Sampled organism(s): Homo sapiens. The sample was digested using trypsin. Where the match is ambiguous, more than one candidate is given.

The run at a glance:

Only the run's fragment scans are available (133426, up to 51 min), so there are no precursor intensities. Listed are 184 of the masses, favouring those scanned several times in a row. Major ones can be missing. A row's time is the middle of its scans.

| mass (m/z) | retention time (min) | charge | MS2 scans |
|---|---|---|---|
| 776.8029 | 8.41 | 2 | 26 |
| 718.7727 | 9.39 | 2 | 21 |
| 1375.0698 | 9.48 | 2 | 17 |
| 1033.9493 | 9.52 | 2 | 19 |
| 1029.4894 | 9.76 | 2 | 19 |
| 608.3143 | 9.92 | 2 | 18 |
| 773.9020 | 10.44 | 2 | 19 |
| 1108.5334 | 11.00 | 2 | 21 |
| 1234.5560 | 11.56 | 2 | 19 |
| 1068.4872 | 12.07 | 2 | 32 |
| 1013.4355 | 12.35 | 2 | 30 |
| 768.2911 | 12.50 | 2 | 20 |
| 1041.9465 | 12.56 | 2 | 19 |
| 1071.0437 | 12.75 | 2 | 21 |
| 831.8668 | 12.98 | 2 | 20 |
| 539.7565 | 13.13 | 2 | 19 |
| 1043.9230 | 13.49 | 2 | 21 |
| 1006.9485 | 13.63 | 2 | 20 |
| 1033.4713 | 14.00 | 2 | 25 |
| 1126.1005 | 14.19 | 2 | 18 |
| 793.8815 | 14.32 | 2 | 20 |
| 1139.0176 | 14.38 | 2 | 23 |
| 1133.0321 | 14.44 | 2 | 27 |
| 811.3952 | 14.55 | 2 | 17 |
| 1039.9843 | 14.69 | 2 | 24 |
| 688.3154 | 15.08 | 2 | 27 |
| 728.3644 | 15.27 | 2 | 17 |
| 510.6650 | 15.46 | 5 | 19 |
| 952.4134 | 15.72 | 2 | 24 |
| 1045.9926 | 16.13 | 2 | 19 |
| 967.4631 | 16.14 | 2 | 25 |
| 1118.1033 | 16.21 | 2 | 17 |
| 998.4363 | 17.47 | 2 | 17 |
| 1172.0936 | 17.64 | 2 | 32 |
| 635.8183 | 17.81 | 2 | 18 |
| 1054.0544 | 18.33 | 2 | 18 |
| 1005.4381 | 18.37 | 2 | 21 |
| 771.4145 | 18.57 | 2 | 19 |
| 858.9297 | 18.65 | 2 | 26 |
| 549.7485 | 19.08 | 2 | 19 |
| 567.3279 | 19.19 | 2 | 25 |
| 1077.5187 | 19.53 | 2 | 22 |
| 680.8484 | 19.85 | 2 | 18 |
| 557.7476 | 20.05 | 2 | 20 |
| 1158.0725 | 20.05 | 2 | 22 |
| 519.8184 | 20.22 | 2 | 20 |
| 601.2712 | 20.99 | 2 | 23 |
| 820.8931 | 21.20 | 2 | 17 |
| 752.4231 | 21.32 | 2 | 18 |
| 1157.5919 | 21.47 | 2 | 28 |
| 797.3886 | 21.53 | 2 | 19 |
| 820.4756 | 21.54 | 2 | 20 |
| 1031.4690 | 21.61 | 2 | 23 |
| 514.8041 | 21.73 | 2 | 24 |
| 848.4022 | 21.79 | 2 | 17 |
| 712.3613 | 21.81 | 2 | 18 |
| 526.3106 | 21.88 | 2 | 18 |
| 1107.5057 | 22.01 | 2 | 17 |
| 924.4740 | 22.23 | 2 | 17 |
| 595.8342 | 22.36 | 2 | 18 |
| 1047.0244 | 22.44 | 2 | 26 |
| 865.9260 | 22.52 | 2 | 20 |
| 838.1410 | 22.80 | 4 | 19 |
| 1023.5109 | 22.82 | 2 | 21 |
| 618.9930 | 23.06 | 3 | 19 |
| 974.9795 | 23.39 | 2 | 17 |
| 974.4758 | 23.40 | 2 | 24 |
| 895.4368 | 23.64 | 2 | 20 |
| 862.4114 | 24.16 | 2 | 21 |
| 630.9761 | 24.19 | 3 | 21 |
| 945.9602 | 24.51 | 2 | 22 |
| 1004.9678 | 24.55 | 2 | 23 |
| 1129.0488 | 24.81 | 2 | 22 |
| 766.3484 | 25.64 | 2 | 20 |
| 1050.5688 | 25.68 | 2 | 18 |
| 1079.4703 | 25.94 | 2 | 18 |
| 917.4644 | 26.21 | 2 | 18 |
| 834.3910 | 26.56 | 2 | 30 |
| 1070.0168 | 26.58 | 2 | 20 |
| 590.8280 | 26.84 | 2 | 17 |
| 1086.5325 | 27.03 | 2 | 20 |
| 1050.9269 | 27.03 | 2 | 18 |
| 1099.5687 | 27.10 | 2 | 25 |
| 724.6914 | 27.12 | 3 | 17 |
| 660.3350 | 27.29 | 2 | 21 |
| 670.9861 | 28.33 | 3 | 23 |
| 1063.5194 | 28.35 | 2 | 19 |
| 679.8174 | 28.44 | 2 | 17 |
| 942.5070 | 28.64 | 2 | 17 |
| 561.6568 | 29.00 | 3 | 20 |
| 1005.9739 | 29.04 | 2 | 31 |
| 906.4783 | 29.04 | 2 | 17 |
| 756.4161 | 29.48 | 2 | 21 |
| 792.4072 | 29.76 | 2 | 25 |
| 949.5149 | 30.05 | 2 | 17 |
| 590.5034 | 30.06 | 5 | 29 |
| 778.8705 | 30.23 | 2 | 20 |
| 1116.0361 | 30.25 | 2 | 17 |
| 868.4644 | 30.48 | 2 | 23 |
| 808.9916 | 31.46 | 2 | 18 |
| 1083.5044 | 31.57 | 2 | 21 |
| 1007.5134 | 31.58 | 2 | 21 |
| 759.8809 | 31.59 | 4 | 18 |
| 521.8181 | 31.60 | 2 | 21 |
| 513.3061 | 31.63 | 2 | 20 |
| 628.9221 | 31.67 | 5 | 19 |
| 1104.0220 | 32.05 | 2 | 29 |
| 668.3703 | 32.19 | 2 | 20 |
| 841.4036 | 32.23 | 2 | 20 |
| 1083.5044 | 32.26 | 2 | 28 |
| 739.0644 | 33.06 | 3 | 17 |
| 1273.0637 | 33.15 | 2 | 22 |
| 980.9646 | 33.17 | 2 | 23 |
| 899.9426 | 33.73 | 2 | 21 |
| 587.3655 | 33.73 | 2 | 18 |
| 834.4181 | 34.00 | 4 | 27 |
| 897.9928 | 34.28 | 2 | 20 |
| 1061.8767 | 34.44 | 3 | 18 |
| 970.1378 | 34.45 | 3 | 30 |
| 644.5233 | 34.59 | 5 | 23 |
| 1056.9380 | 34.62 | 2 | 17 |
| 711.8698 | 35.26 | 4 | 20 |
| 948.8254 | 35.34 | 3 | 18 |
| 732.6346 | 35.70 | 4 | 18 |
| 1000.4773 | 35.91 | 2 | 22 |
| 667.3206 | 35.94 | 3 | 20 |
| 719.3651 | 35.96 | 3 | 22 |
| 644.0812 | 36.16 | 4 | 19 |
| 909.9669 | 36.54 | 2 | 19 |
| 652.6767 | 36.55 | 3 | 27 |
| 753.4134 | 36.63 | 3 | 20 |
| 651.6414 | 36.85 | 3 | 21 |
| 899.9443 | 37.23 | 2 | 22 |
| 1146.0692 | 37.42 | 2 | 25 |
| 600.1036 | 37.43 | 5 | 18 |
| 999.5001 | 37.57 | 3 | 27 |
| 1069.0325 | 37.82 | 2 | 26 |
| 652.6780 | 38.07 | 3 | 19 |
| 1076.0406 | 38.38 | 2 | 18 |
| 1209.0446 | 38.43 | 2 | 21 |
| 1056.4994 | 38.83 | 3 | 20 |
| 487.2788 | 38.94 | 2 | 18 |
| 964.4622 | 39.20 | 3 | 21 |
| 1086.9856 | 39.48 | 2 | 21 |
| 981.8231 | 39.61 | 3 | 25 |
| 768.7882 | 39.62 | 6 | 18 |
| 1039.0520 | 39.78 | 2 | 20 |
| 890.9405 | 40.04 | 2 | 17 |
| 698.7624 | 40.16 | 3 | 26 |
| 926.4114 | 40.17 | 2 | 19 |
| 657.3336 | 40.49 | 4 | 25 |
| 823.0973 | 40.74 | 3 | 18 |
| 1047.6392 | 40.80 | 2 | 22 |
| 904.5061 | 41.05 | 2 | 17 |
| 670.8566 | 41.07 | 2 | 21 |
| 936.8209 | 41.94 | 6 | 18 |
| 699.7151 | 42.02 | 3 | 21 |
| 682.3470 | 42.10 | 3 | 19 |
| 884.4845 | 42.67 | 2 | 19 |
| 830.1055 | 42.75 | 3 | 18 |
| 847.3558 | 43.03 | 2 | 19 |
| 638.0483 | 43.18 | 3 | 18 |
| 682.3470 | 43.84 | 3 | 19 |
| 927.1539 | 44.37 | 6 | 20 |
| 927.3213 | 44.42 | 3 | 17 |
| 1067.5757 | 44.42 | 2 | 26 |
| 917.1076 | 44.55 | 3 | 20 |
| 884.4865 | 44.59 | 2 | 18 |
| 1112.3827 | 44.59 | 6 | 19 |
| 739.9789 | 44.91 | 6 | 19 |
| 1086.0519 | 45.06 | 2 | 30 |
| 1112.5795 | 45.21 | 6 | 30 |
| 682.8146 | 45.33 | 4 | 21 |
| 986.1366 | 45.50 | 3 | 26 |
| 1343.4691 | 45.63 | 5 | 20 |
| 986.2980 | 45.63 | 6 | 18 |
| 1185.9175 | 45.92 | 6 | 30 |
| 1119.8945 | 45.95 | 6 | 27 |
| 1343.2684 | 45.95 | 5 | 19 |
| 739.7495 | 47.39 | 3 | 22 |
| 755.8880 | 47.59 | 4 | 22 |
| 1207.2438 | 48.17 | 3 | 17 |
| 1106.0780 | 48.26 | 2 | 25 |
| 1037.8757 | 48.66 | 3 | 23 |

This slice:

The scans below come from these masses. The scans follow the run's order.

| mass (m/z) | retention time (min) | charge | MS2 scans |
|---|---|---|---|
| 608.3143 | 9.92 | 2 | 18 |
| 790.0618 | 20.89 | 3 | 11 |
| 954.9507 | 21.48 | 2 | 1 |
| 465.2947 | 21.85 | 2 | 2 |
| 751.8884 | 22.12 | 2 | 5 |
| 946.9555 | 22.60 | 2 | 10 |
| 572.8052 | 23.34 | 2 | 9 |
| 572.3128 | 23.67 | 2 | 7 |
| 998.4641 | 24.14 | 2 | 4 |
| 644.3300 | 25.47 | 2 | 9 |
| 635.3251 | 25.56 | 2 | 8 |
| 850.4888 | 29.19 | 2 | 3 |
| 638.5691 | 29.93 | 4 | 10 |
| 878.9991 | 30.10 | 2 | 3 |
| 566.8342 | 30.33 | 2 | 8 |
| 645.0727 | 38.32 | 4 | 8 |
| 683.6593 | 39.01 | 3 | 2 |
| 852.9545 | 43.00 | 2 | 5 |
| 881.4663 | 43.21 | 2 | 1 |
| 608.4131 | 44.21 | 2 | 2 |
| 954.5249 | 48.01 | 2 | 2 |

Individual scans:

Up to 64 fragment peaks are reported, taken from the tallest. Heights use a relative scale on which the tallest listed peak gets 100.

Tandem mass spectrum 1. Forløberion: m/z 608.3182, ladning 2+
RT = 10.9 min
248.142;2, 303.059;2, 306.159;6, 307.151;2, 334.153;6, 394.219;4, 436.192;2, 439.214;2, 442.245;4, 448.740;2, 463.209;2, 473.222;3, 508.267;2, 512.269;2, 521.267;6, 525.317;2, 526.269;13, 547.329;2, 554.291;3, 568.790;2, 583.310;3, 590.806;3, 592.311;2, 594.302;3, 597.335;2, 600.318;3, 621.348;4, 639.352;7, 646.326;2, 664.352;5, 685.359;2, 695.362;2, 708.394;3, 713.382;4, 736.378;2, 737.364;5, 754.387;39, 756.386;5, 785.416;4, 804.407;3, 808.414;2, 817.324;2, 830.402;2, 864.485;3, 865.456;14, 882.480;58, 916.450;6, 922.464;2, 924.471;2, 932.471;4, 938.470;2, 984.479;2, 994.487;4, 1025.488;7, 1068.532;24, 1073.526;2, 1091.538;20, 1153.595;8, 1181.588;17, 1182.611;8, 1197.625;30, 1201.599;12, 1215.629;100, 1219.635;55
Annotation: y4 (525.32), y5 (639.35), y6 (754.39), y7 (882.48), b2 (334.15), b6 (804.41), b7 (932.47), y3-18 (394.22), y6-18 (736.38), y6-17 (737.36), y7-18 (864.49), y7-17 (865.46), b8-18^2 (526.27), a2 (306.16), prec (1215.63)
Suggested sequence: FWKDNLQHK, probability 99%

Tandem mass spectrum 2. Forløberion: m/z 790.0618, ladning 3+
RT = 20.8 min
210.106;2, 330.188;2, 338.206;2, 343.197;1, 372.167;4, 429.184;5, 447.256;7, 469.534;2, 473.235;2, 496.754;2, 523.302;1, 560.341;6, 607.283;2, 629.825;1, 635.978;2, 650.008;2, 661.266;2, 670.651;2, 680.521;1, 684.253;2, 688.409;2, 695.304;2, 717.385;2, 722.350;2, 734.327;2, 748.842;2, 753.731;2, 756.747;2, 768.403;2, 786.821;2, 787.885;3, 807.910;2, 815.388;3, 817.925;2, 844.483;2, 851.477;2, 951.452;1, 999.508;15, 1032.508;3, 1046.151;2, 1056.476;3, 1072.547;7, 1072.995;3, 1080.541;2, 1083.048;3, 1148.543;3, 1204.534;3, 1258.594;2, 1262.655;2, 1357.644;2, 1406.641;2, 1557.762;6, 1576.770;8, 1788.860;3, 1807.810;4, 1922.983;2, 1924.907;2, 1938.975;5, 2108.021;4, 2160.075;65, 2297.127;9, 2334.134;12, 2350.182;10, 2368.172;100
Annotation: y4 (447.26), y5 (560.34), y6 (688.41), y7 (851.48), y13^2 (768.40), y14^2 (817.93), y19 (2160.08), y19^2 (1080.54), y20 (2297.13), b3 (372.17), b4 (429.18), b7 (734.33), b11 (1204.53), b13^2 (695.30), b19 (2108.02), y3-17 (343.20), y17-17 (1922.98), b8-18 (815.39), prec (2368.17)
Suggested sequence: AHYGGFTVQNEANKYQISVNK, probability 99%

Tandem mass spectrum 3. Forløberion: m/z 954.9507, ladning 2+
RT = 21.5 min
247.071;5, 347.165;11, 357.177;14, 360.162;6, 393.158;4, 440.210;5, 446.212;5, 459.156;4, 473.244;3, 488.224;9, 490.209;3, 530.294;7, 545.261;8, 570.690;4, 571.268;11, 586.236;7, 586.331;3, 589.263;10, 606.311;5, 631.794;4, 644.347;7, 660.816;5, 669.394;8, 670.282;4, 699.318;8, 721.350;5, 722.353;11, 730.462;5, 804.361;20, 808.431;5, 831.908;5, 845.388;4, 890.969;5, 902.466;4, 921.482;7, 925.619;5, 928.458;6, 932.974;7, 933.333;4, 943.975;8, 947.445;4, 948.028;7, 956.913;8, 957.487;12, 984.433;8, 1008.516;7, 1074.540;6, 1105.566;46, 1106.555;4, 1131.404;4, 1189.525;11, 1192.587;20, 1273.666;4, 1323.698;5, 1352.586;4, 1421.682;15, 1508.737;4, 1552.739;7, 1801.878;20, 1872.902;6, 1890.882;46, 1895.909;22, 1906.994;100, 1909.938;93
Annotation: none
Suggested sequence: unidentified

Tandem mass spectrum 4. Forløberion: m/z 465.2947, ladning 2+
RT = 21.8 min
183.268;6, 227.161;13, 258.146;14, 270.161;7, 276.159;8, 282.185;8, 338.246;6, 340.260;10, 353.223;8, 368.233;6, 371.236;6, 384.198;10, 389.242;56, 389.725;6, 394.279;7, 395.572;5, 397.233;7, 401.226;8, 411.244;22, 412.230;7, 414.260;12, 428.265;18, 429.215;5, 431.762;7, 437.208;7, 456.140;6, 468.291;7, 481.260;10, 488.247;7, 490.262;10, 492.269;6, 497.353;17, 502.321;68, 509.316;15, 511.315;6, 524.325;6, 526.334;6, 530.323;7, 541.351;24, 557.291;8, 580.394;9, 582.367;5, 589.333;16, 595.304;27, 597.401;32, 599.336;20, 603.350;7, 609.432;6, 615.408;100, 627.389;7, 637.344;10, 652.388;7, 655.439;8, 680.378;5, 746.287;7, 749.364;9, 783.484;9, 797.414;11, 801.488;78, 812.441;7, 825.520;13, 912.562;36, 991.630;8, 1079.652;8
Annotation: y2 (276.16), y3 (389.24), y4 (502.32), y5 (615.41), y6 (801.49), b3 (428.27), b4 (541.35), b6 (783.48), y2-18 (258.15), y3-18 (371.24), y5-18 (597.40), b3-17 (411.24), b4-17 (524.33), LIL internal (340.26)
Suggested sequence: KWLILEK, probability 99%

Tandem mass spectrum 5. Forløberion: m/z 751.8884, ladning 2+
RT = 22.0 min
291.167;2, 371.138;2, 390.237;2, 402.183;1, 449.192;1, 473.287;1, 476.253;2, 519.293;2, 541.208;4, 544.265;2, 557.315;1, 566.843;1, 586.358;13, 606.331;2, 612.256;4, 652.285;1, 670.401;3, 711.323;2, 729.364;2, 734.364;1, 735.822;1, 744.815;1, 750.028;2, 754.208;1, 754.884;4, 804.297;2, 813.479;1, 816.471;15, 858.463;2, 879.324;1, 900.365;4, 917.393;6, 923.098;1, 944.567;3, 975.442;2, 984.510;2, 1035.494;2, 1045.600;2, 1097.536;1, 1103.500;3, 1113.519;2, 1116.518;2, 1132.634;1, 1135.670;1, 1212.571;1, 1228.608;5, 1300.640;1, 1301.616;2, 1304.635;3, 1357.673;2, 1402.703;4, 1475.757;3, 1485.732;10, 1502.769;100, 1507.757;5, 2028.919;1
Annotation: y4 (519.29), y7 (816.47), y8 (944.57), y9 (1045.60), y10 (1132.63), b3 (371.14), b11 (1228.61), b5-18 (541.21), prec (1502.77)
Suggested sequence: C(cam)VQ(-nh3)STKPSLMIQK, probability 40%; none of these, probability 60%

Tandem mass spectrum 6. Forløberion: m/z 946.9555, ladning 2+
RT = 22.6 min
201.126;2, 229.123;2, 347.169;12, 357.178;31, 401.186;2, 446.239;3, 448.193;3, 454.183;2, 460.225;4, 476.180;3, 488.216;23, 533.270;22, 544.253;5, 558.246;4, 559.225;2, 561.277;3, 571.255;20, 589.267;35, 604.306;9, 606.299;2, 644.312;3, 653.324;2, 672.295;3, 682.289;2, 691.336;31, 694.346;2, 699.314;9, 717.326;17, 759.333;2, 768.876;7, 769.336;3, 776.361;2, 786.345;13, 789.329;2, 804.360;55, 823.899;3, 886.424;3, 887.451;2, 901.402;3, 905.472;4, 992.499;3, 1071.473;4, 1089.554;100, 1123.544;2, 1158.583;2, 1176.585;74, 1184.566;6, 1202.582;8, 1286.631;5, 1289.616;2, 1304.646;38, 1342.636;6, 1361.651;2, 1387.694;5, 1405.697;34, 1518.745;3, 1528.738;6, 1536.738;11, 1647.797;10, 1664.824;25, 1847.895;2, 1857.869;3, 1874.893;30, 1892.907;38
Annotation: y3 (347.17), y4 (446.24), y5 (533.27), y6 (604.31), y7 (691.34), y9 (905.47), y10 (992.50), y11 (1089.55), y12 (1176.59), y13 (1304.65), y14 (1405.70), y15 (1536.74), y15^2 (768.88), b3 (357.18), b4 (488.22), b5 (589.27), b6 (717.33), b7 (804.36), b8 (901.40), b11 (1202.58), b12 (1289.62), y9-18 (887.45), y12-18 (1158.58), y13-18 (1286.63), y13-17^2 (644.31), y14-18 (1387.69), y14-18^2 (694.35), y15-18 (1518.75), y16-17 (1647.80), y16-18^2 (823.90), b5-18 (571.26), b6-18 (699.31), b7-18 (786.35), b10-18 (1071.47), b11-18 (1184.57), b13-18 (1342.64), b15-18 (1528.74), a2 (201.13), a4 (460.23), a7 (776.36), prec (1892.91)
Suggested sequence: DIQMTQSPSTLSASVGDR, probability 99%

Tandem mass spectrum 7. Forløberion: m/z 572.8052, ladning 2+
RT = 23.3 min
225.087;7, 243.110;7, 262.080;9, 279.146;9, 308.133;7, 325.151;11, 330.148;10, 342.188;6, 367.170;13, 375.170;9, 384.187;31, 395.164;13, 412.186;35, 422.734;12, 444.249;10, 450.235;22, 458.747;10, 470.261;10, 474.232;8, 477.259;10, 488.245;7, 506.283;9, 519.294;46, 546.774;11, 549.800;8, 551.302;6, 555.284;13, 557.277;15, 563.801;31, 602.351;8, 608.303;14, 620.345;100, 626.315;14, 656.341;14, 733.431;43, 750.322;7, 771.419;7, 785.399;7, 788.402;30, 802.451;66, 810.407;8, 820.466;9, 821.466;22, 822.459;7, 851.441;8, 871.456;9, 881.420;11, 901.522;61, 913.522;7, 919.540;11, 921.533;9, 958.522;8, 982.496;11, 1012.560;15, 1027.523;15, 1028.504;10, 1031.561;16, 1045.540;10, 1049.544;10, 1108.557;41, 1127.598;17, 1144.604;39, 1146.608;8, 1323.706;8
Annotation: y4 (519.29), y5 (620.35), y6 (733.43), y7 (820.47), y8 (919.54), b3 (325.15), b4 (412.19), b6 (626.32), y7-18 (802.45), y8-18 (901.52), y9-18 (1012.56), b4-17 (395.16), b6-18 (608.30), b8-18 (881.42), a4 (384.19), prec-18^2 (563.80), prec (1144.60), LTC(cam) internal (375.17)
Suggested sequence: NQ(-nh3)VSLTC(cam)LVK, probability 35%; N(-nh3)QVSLTC(cam)LVK, probability 30%; none of these, probability 35%

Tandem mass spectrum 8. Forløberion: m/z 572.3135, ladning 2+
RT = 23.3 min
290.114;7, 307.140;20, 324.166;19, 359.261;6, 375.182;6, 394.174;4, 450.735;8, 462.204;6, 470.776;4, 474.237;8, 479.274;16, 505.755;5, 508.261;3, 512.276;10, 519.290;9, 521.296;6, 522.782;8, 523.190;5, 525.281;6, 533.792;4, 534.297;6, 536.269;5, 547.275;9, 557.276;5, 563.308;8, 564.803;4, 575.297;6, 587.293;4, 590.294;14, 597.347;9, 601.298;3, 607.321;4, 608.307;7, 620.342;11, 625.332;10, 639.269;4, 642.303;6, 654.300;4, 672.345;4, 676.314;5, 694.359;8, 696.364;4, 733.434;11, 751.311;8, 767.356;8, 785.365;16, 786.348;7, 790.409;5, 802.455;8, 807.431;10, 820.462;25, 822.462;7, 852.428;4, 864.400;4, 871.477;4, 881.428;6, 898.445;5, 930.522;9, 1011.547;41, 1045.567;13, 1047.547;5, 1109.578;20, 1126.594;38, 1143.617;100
Annotation: none
Suggested sequence: unknown

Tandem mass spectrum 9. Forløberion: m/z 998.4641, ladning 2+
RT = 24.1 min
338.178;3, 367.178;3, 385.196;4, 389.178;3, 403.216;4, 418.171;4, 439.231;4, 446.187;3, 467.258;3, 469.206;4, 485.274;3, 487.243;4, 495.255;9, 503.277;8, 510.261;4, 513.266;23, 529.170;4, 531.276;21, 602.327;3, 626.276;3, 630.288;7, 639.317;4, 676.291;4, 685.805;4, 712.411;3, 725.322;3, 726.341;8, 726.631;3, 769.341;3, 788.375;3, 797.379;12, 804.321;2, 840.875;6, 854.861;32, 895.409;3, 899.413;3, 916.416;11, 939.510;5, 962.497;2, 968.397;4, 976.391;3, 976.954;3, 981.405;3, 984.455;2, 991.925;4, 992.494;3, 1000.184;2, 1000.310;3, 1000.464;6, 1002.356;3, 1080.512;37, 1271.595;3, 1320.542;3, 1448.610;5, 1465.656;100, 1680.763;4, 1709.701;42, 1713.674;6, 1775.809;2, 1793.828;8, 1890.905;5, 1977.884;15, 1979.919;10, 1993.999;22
Annotation: y2 (338.18), y3 (439.23), y4 (510.26), y5 (639.32), y6 (726.34), y7 (797.38), y9 (1080.51), y12 (1465.66), y15 (1680.76), y15^2 (840.88), y16 (1793.83), b4 (403.22), b6 (531.28), b8 (788.38), b9 (916.42), y11-17^2 (676.29), y12-17 (1448.61), y16-18 (1775.81), b6-18 (513.27)
Suggested sequence: TTLSGAPC(cam)QPWASEATYR, probability 99%

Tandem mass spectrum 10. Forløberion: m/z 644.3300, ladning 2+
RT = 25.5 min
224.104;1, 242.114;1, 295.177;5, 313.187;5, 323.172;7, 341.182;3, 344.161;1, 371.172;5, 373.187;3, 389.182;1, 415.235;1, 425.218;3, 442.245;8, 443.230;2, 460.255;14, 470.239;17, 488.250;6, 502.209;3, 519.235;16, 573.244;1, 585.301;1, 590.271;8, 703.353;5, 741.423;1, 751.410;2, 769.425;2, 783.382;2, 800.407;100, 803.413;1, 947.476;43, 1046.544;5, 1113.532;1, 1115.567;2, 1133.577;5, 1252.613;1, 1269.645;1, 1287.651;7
Annotation: y4 (519.24), y5 (590.27), y6 (703.35), y7 (800.41), y8 (947.48), y9 (1046.54), y10 (1133.58), b3 (242.11), b4 (341.18), b5 (488.25), b6 (585.30), b8 (769.43), b11 (1113.53), y4-17 (502.21), y5-17 (573.24), y7-17 (783.38), y10-18 (1115.57), b3-18 (224.10), b4-18 (323.17), b5-18 (470.24), b8-18 (751.41), a4 (313.19), a5 (460.26), prec (1287.65)
Suggested sequence: GPSVFPLAPC(cam)SR, probability 99%

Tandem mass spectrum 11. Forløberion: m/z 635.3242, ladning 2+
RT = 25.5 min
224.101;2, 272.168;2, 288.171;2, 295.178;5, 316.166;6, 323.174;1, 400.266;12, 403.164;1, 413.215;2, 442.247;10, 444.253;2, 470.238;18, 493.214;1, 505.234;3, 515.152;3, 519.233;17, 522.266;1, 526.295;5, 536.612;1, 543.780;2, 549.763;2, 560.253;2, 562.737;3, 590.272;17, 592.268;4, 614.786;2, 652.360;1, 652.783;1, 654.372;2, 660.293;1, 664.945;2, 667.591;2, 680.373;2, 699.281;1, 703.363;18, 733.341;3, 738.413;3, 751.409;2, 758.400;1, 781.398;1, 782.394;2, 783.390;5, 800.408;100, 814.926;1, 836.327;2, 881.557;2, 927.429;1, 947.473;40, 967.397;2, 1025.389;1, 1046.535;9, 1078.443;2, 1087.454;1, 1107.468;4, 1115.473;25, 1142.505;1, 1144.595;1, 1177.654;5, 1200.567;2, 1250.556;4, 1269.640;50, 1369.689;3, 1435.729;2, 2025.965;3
Compared with scan 10, the neutral mass is about 18.01 Da lighter. Shared peaks include that scan's y4, y5, y6, y7, y8 and y9. Moved by the same mass: scan 10's b3 to 224.10, b4 to 323.17, b5 to 470.24, b8 to 751.41.
Annotation: y4 (519.23), y5 (590.27), y6 (703.36), y7 (800.41), y8 (947.47), y9 (1046.54), b3 (224.10), b4 (323.17), b5 (470.24), b7 (680.37), b8 (751.41), y7-18 (782.39), y7-17 (783.39), y10-17^2 (549.76), a4 (295.18), prec (1269.64), S(-h2o)VF internal (316.17), PS(-h2o)VF internal (413.22)
Suggested sequence: GPS(-h2o)VFPLAPC(cam)SR, probability 85%; none of these, probability 15%

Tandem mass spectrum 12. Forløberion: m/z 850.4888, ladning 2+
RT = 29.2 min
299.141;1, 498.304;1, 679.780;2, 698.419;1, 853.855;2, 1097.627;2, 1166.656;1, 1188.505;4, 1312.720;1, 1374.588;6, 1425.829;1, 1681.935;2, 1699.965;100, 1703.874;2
Annotation: b4 (498.30), b6 (698.42), b10 (1097.63), b12 (1312.72), b11-18 (1166.66), prec (1699.97)
Suggested sequence: IRIDSLSAQLSQLQK, probability 90%

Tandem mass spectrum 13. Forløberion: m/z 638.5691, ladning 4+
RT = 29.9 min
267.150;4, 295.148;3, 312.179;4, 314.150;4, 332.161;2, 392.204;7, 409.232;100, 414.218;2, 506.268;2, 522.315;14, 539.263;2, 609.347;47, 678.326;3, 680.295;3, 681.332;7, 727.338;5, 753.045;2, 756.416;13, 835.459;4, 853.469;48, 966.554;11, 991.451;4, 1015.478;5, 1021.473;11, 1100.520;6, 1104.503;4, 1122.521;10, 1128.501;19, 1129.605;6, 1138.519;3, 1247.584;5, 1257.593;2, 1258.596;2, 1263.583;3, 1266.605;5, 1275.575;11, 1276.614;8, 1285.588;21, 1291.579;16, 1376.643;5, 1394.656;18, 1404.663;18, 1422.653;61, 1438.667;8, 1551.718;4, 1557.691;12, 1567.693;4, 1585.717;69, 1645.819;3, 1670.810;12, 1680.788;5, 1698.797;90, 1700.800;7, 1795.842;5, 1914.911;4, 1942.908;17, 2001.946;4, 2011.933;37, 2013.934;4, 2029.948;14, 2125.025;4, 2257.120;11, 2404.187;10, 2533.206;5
Annotation: y2 (312.18), y3 (409.23), y4 (522.32), y5 (609.35), y6 (756.42), y7 (853.47), y8 (966.55), y13 (1645.82), y18 (2257.12), y18^3 (753.05), y19 (2404.19), b2 (295.15), b5 (681.33), b8 (1021.47), b9 (1122.52), b10 (1285.59), b11 (1422.65), b12 (1585.72), b13 (1698.80), b14 (1795.84), b15 (1942.91), b16 (2029.95), b16^2 (1015.48), y3-17 (392.20), y7-18 (835.46), b9-18 (1104.50), b12-18 (1567.69), b13-18 (1680.79), b16-18 (2011.93), b17-18 (2125.03), a2 (267.15), a10 (1257.59), a11 (1394.66), a13 (1670.81), a15 (1914.91), a16 (2001.95), PFS-18 internal (314.15), PFS internal (332.16), a10 13C (1258.60)
Suggested sequence: FFTREPQDTYHYLPFSLPHR, probability 99%

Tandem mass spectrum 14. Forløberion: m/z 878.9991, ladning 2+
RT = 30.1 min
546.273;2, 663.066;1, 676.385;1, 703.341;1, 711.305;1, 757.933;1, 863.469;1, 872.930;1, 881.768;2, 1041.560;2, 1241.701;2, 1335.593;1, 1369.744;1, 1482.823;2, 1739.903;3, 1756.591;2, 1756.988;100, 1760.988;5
Annotation: b9 (1041.56), b11 (1241.70), b12 (1369.74), b13 (1482.82), prec (1756.99)
Suggested sequence: (cam)-IRIDSLSAQLSQLQK, probability 20%; IRID(cam)SLSAQLSQLQK, probability 5%; none of these, probability 75%

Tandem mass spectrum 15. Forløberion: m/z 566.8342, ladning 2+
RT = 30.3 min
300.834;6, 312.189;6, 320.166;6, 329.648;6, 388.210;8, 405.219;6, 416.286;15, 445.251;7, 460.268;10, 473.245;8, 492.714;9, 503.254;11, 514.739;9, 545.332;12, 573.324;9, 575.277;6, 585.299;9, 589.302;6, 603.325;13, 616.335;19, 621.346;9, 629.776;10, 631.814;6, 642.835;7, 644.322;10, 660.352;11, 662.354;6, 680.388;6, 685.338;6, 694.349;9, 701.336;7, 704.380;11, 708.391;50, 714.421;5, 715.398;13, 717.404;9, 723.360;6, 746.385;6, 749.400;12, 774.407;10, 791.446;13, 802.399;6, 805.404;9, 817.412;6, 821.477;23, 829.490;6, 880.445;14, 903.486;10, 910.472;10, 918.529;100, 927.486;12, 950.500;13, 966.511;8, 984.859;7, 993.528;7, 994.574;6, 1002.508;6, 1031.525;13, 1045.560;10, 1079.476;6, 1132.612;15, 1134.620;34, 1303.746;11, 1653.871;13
Annotation: y3 (416.29), y4 (545.33), y5 (708.39), y6 (821.48), y7 (918.53), b3 (312.19), PLYEL internal (616.34), PLYELV internal (715.40)
Suggested sequence: LTPLYELVK(cam), probability 35%; LTPLYE(cam)LVK, probability 25%; none of these, probability 40%

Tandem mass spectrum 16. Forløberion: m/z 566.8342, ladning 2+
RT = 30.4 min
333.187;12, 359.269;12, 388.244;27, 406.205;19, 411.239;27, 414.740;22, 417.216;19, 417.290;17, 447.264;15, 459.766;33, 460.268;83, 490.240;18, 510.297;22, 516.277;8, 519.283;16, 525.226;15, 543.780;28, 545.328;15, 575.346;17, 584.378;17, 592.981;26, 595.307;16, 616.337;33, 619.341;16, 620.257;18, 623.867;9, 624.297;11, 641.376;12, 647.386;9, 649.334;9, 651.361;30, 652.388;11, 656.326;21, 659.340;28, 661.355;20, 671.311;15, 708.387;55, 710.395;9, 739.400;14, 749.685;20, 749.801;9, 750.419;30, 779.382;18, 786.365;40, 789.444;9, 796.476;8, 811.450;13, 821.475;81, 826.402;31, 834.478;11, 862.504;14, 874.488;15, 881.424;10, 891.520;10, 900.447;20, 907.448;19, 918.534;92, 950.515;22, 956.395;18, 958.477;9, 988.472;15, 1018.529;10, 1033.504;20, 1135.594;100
Annotation: y3 (359.27), y4 (545.33), y5 (708.39), y6 (821.48), y6^2 (411.24), y7 (918.53), y7^2 (459.77), y8^2 (510.30)
Suggested sequence: LTPLYE(cam)LVK, probability 85%; none of these, probability 15%

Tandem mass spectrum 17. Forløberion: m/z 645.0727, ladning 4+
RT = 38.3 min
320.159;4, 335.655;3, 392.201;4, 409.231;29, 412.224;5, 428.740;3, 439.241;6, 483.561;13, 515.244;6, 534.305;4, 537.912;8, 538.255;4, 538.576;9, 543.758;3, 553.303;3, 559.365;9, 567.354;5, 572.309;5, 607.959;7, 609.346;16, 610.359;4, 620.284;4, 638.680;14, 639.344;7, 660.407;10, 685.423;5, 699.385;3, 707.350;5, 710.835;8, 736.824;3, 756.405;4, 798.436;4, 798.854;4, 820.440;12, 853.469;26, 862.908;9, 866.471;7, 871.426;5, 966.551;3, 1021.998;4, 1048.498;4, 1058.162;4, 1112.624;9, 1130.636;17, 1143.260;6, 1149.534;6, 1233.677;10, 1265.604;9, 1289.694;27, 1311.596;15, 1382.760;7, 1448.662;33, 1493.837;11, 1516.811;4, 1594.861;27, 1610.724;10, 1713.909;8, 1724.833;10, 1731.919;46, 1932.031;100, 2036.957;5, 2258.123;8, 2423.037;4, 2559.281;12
Annotation: y3 (409.23), y5 (609.35), y7 (853.47), y8 (966.55), b5 (707.35), b10 (1311.60), b11 (1448.66), b11^3 (483.56), b12^3 (537.91), b13^2 (862.91), b14^3 (607.96), y3-17 (392.20), b8-18^2 (515.24)
Suggested sequence: (+26)-FFTREPQDTYHYLPFSLPHR, probability 35%; none of these, probability 65%

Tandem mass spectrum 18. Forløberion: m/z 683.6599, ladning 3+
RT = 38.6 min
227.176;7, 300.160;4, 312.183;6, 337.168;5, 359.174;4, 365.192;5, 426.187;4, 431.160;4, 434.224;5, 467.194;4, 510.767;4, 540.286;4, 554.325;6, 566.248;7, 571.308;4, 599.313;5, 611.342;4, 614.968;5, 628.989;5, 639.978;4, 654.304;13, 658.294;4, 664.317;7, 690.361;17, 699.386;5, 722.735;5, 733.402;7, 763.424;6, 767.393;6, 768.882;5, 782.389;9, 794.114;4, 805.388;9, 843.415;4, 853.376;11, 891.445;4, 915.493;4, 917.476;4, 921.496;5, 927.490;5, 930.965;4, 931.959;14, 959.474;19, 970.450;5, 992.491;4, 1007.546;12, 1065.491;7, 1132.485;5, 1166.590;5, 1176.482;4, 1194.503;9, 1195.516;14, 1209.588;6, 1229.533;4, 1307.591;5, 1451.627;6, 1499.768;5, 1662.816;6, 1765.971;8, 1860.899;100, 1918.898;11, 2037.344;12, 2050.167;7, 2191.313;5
Annotation: y5 (690.36), y6 (805.39), y8 (1065.49), y9 (1194.50), y10 (1307.59), y10^2 (654.30), y12^2 (767.39), y13 (1662.82), y15 (1860.90), y15^2 (930.97), y16^2 (959.47), y5-17^2 (337.17), EDW internal (431.16), PTELL internal (554.33), y9 13C (1195.52)
Suggested sequence: MGPTELLIEMEDWK(cam)GDK, probability 45%; MGPTELLIEMEDWKGD(cam)K, probability 20%; none of these, probability 35%

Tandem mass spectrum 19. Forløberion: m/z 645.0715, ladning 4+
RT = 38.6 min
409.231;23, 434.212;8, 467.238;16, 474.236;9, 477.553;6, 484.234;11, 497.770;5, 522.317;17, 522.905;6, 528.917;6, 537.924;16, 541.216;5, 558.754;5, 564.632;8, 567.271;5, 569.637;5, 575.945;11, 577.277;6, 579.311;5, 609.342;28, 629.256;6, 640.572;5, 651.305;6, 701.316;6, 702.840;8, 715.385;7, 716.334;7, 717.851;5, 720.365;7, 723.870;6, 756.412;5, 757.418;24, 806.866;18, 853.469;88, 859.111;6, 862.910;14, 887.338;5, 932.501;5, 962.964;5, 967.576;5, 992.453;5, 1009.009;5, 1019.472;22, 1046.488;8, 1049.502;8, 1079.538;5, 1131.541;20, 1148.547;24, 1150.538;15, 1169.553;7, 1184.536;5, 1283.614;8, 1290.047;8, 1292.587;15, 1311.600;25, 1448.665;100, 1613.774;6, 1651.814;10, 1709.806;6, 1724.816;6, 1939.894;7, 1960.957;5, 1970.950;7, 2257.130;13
Annotation: y3 (409.23), y4 (522.32), y5 (609.34), y6 (756.41), y7 (853.47), y11^2 (715.39), y18 (2257.13), b9 (1148.55), b10 (1311.60), b11 (1448.67), b13 (1724.82), b13^2 (862.91), b11-17^2 (716.33), b16-18^2 (1019.47), a10 (1283.61), prec-18^4 (640.57), YHYL internal (577.28)
Suggested sequence: (+26)-FFTREPQDTYHYLPFSLPHR, probability 25%; none of these, probability 75%

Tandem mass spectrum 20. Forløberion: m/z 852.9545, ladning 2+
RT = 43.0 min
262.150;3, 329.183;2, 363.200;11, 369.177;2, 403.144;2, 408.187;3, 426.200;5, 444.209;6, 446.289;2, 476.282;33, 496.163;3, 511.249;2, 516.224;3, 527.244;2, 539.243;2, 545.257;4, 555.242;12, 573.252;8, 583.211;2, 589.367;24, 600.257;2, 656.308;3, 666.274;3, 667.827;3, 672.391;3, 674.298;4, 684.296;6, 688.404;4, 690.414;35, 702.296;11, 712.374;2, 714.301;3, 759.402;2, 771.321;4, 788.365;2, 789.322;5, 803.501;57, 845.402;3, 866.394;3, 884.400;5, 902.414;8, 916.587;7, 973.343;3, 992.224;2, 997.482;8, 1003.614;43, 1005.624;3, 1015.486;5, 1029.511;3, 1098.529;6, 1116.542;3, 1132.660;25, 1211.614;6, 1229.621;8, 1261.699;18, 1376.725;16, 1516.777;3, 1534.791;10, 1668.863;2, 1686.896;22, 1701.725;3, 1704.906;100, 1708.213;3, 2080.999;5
Annotation: y2 (262.15), y3 (363.20), y4 (476.28), y5 (589.37), y6 (690.41), y7 (803.50), y8 (916.59), y9 (1003.61), y10 (1132.66), y11 (1261.70), y12 (1376.73), y14 (1534.79), b4 (329.18), b5 (444.21), b6 (573.25), b7 (702.30), b8 (789.32), b9 (902.41), b10 (1015.49), b11 (1116.54), b12 (1229.62), y14-18 (1516.78), y14-17^2 (759.40), b5-18 (426.20), b6-18 (555.24), b7-18 (684.30), b8-18 (771.32), b9-18 (884.40), b10-18 (997.48), b11-18 (1098.53), b12-18 (1211.61), a6 (545.26), a7 (674.30), prec (1704.91), GTDE internal (403.14)
Suggested sequence: GLGTDEESILTLLTSR, probability 99%

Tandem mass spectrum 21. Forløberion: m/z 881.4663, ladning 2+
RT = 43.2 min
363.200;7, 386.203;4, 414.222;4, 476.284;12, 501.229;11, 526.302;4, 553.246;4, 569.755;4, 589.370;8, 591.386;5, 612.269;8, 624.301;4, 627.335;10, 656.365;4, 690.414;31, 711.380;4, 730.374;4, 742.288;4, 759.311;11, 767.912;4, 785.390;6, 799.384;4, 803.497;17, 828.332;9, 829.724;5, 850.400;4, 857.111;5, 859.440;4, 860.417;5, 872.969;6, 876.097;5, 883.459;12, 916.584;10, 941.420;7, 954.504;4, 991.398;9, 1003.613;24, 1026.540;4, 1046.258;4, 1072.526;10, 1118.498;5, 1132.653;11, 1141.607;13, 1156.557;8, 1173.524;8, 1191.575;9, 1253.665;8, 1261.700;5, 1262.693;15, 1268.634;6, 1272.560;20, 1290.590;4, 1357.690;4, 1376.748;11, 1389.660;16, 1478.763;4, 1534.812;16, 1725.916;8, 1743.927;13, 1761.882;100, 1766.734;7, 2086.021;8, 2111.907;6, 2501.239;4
Against scan 20, the neutral mass is about 57.02 Da heavier. Shared peaks include scan 20's y6, y7, y8, y9, y10, y11, y12 and y14. Shifted by that mass: that scan's b4 to 386.20, b5 to 501.23, b7 to 759.31, b10 to 1072.53.
Annotation: y3 (363.20), y4 (476.28), y5 (589.37), y6 (690.41), y7 (803.50), y8 (916.58), y9 (1003.61), y10 (1132.65), y11 (1261.70), y12 (1376.75), y14 (1534.81), y14^2 (767.91), b4 (386.20), b5 (501.23), b7 (759.31), b10 (1072.53), y13-18^2 (730.37), b6-18 (612.27), b8-18 (828.33), b9-18 (941.42), b12-18 (1268.63), prec-17^2 (872.97)
Suggested sequence: (cam)-GLGTDEESILTLLTSR, probability 50%; none of these, probability 50%

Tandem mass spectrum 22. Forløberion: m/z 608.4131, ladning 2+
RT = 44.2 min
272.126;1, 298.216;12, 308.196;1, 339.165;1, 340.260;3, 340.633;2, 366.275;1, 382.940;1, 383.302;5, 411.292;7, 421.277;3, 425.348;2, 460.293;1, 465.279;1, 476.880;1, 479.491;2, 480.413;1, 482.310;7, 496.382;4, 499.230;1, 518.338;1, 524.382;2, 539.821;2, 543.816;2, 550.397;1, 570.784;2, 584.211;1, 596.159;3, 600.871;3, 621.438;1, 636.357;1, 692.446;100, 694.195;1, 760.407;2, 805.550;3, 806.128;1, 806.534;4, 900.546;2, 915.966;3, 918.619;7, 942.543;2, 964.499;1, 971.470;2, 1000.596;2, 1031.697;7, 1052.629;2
Annotation: y4 (482.31), y6 (692.45), y8 (918.62), y9 (1031.70), b3 (298.22), b4 (411.29), b5 (524.38), b6 (621.44), y4-17 (465.28), a4 (383.30), PLP internal (308.20), LLL internal (340.26), PLPLP internal (518.34)
Suggested sequence: ALLLLPLPLPR, probability 99%

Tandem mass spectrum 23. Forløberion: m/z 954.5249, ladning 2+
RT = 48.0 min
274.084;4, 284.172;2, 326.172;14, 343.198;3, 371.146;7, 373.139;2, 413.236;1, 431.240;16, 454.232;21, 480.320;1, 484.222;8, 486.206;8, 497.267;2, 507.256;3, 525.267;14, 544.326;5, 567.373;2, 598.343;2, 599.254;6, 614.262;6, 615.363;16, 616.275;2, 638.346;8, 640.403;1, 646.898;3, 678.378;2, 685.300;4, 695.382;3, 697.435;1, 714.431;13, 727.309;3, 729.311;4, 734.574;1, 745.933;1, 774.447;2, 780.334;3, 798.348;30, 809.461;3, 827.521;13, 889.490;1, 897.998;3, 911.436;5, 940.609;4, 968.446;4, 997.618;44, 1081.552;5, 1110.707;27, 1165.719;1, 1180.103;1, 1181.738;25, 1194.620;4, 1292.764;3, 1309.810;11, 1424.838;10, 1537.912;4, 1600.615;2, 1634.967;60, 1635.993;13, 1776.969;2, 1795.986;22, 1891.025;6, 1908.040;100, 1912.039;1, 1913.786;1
Annotation: y2 (284.17), y3 (431.24), y4 (544.33), y5 (615.36), y6 (714.43), y7 (827.52), y8 (940.61), y9 (997.62), y10 (1110.71), y11 (1181.74), y12 (1309.81), y13 (1424.84), y14 (1537.91), y15 (1634.97), y16^2 (898.00), b2 (274.08), b4 (484.22), b5 (599.25), b6 (727.31), b7 (798.35), b8 (911.44), b9 (968.45), b10 (1081.55), b11 (1194.62), y5-17 (598.34), y12-17 (1292.76), y12-17^2 (646.90), y15-17^2 (809.46), y16-18 (1776.97), y16-17^2 (889.49), b7-18 (780.33), prec (1908.04), PLD internal (326.17), PLDQ internal (454.23), C(cam)PLD internal (486.21), PLDQA internal (525.27)
Suggested sequence: (ac)-AC(cam)PLDQAIGLLVAIFHK, probability 99%

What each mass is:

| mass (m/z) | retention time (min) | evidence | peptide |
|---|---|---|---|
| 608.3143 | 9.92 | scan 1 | FWKDNLQHK |
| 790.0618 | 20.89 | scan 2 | AHYGGFTVQNEANKYQISVNK |
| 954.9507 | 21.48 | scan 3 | unknown |
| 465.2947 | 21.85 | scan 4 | KWLILEK |
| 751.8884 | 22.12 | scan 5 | C(cam)VQ(-nh3)STKPSLMIQK (only a guess) |
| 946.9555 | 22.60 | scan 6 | DIQMTQSPSTLSASVGDR |
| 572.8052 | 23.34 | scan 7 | NQ(-nh3)VSLTC(cam)LVK (only a guess) |
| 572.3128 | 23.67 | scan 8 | unknown |
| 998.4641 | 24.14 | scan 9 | TTLSGAPC(cam)QPWASEATYR |
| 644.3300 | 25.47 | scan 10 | GPSVFPLAPC(cam)SR |
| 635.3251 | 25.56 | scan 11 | GPS(-h2o)VFPLAPC(cam)SR |
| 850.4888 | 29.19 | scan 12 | IRIDSLSAQLSQLQK |
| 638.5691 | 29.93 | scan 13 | FFTREPQDTYHYLPFSLPHR |
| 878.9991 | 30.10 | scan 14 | (cam)-IRIDSLSAQLSQLQK (only a guess) |
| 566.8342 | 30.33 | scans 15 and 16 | LTPLYE(cam)LVK |
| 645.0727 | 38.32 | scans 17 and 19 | (+26)-FFTREPQDTYHYLPFSLPHR (only a guess) |
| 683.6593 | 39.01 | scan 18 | MGPTELLIEMEDWK(cam)GDK (only a guess) |
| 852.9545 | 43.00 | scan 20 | GLGTDEESILTLLTSR |
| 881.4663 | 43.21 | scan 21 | (cam)-GLGTDEESILTLLTSR (uncertain) |
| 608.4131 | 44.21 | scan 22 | ALLLLPLPLPR |
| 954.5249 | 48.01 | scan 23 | (ac)-AC(cam)PLDQAIGLLVAIFHK |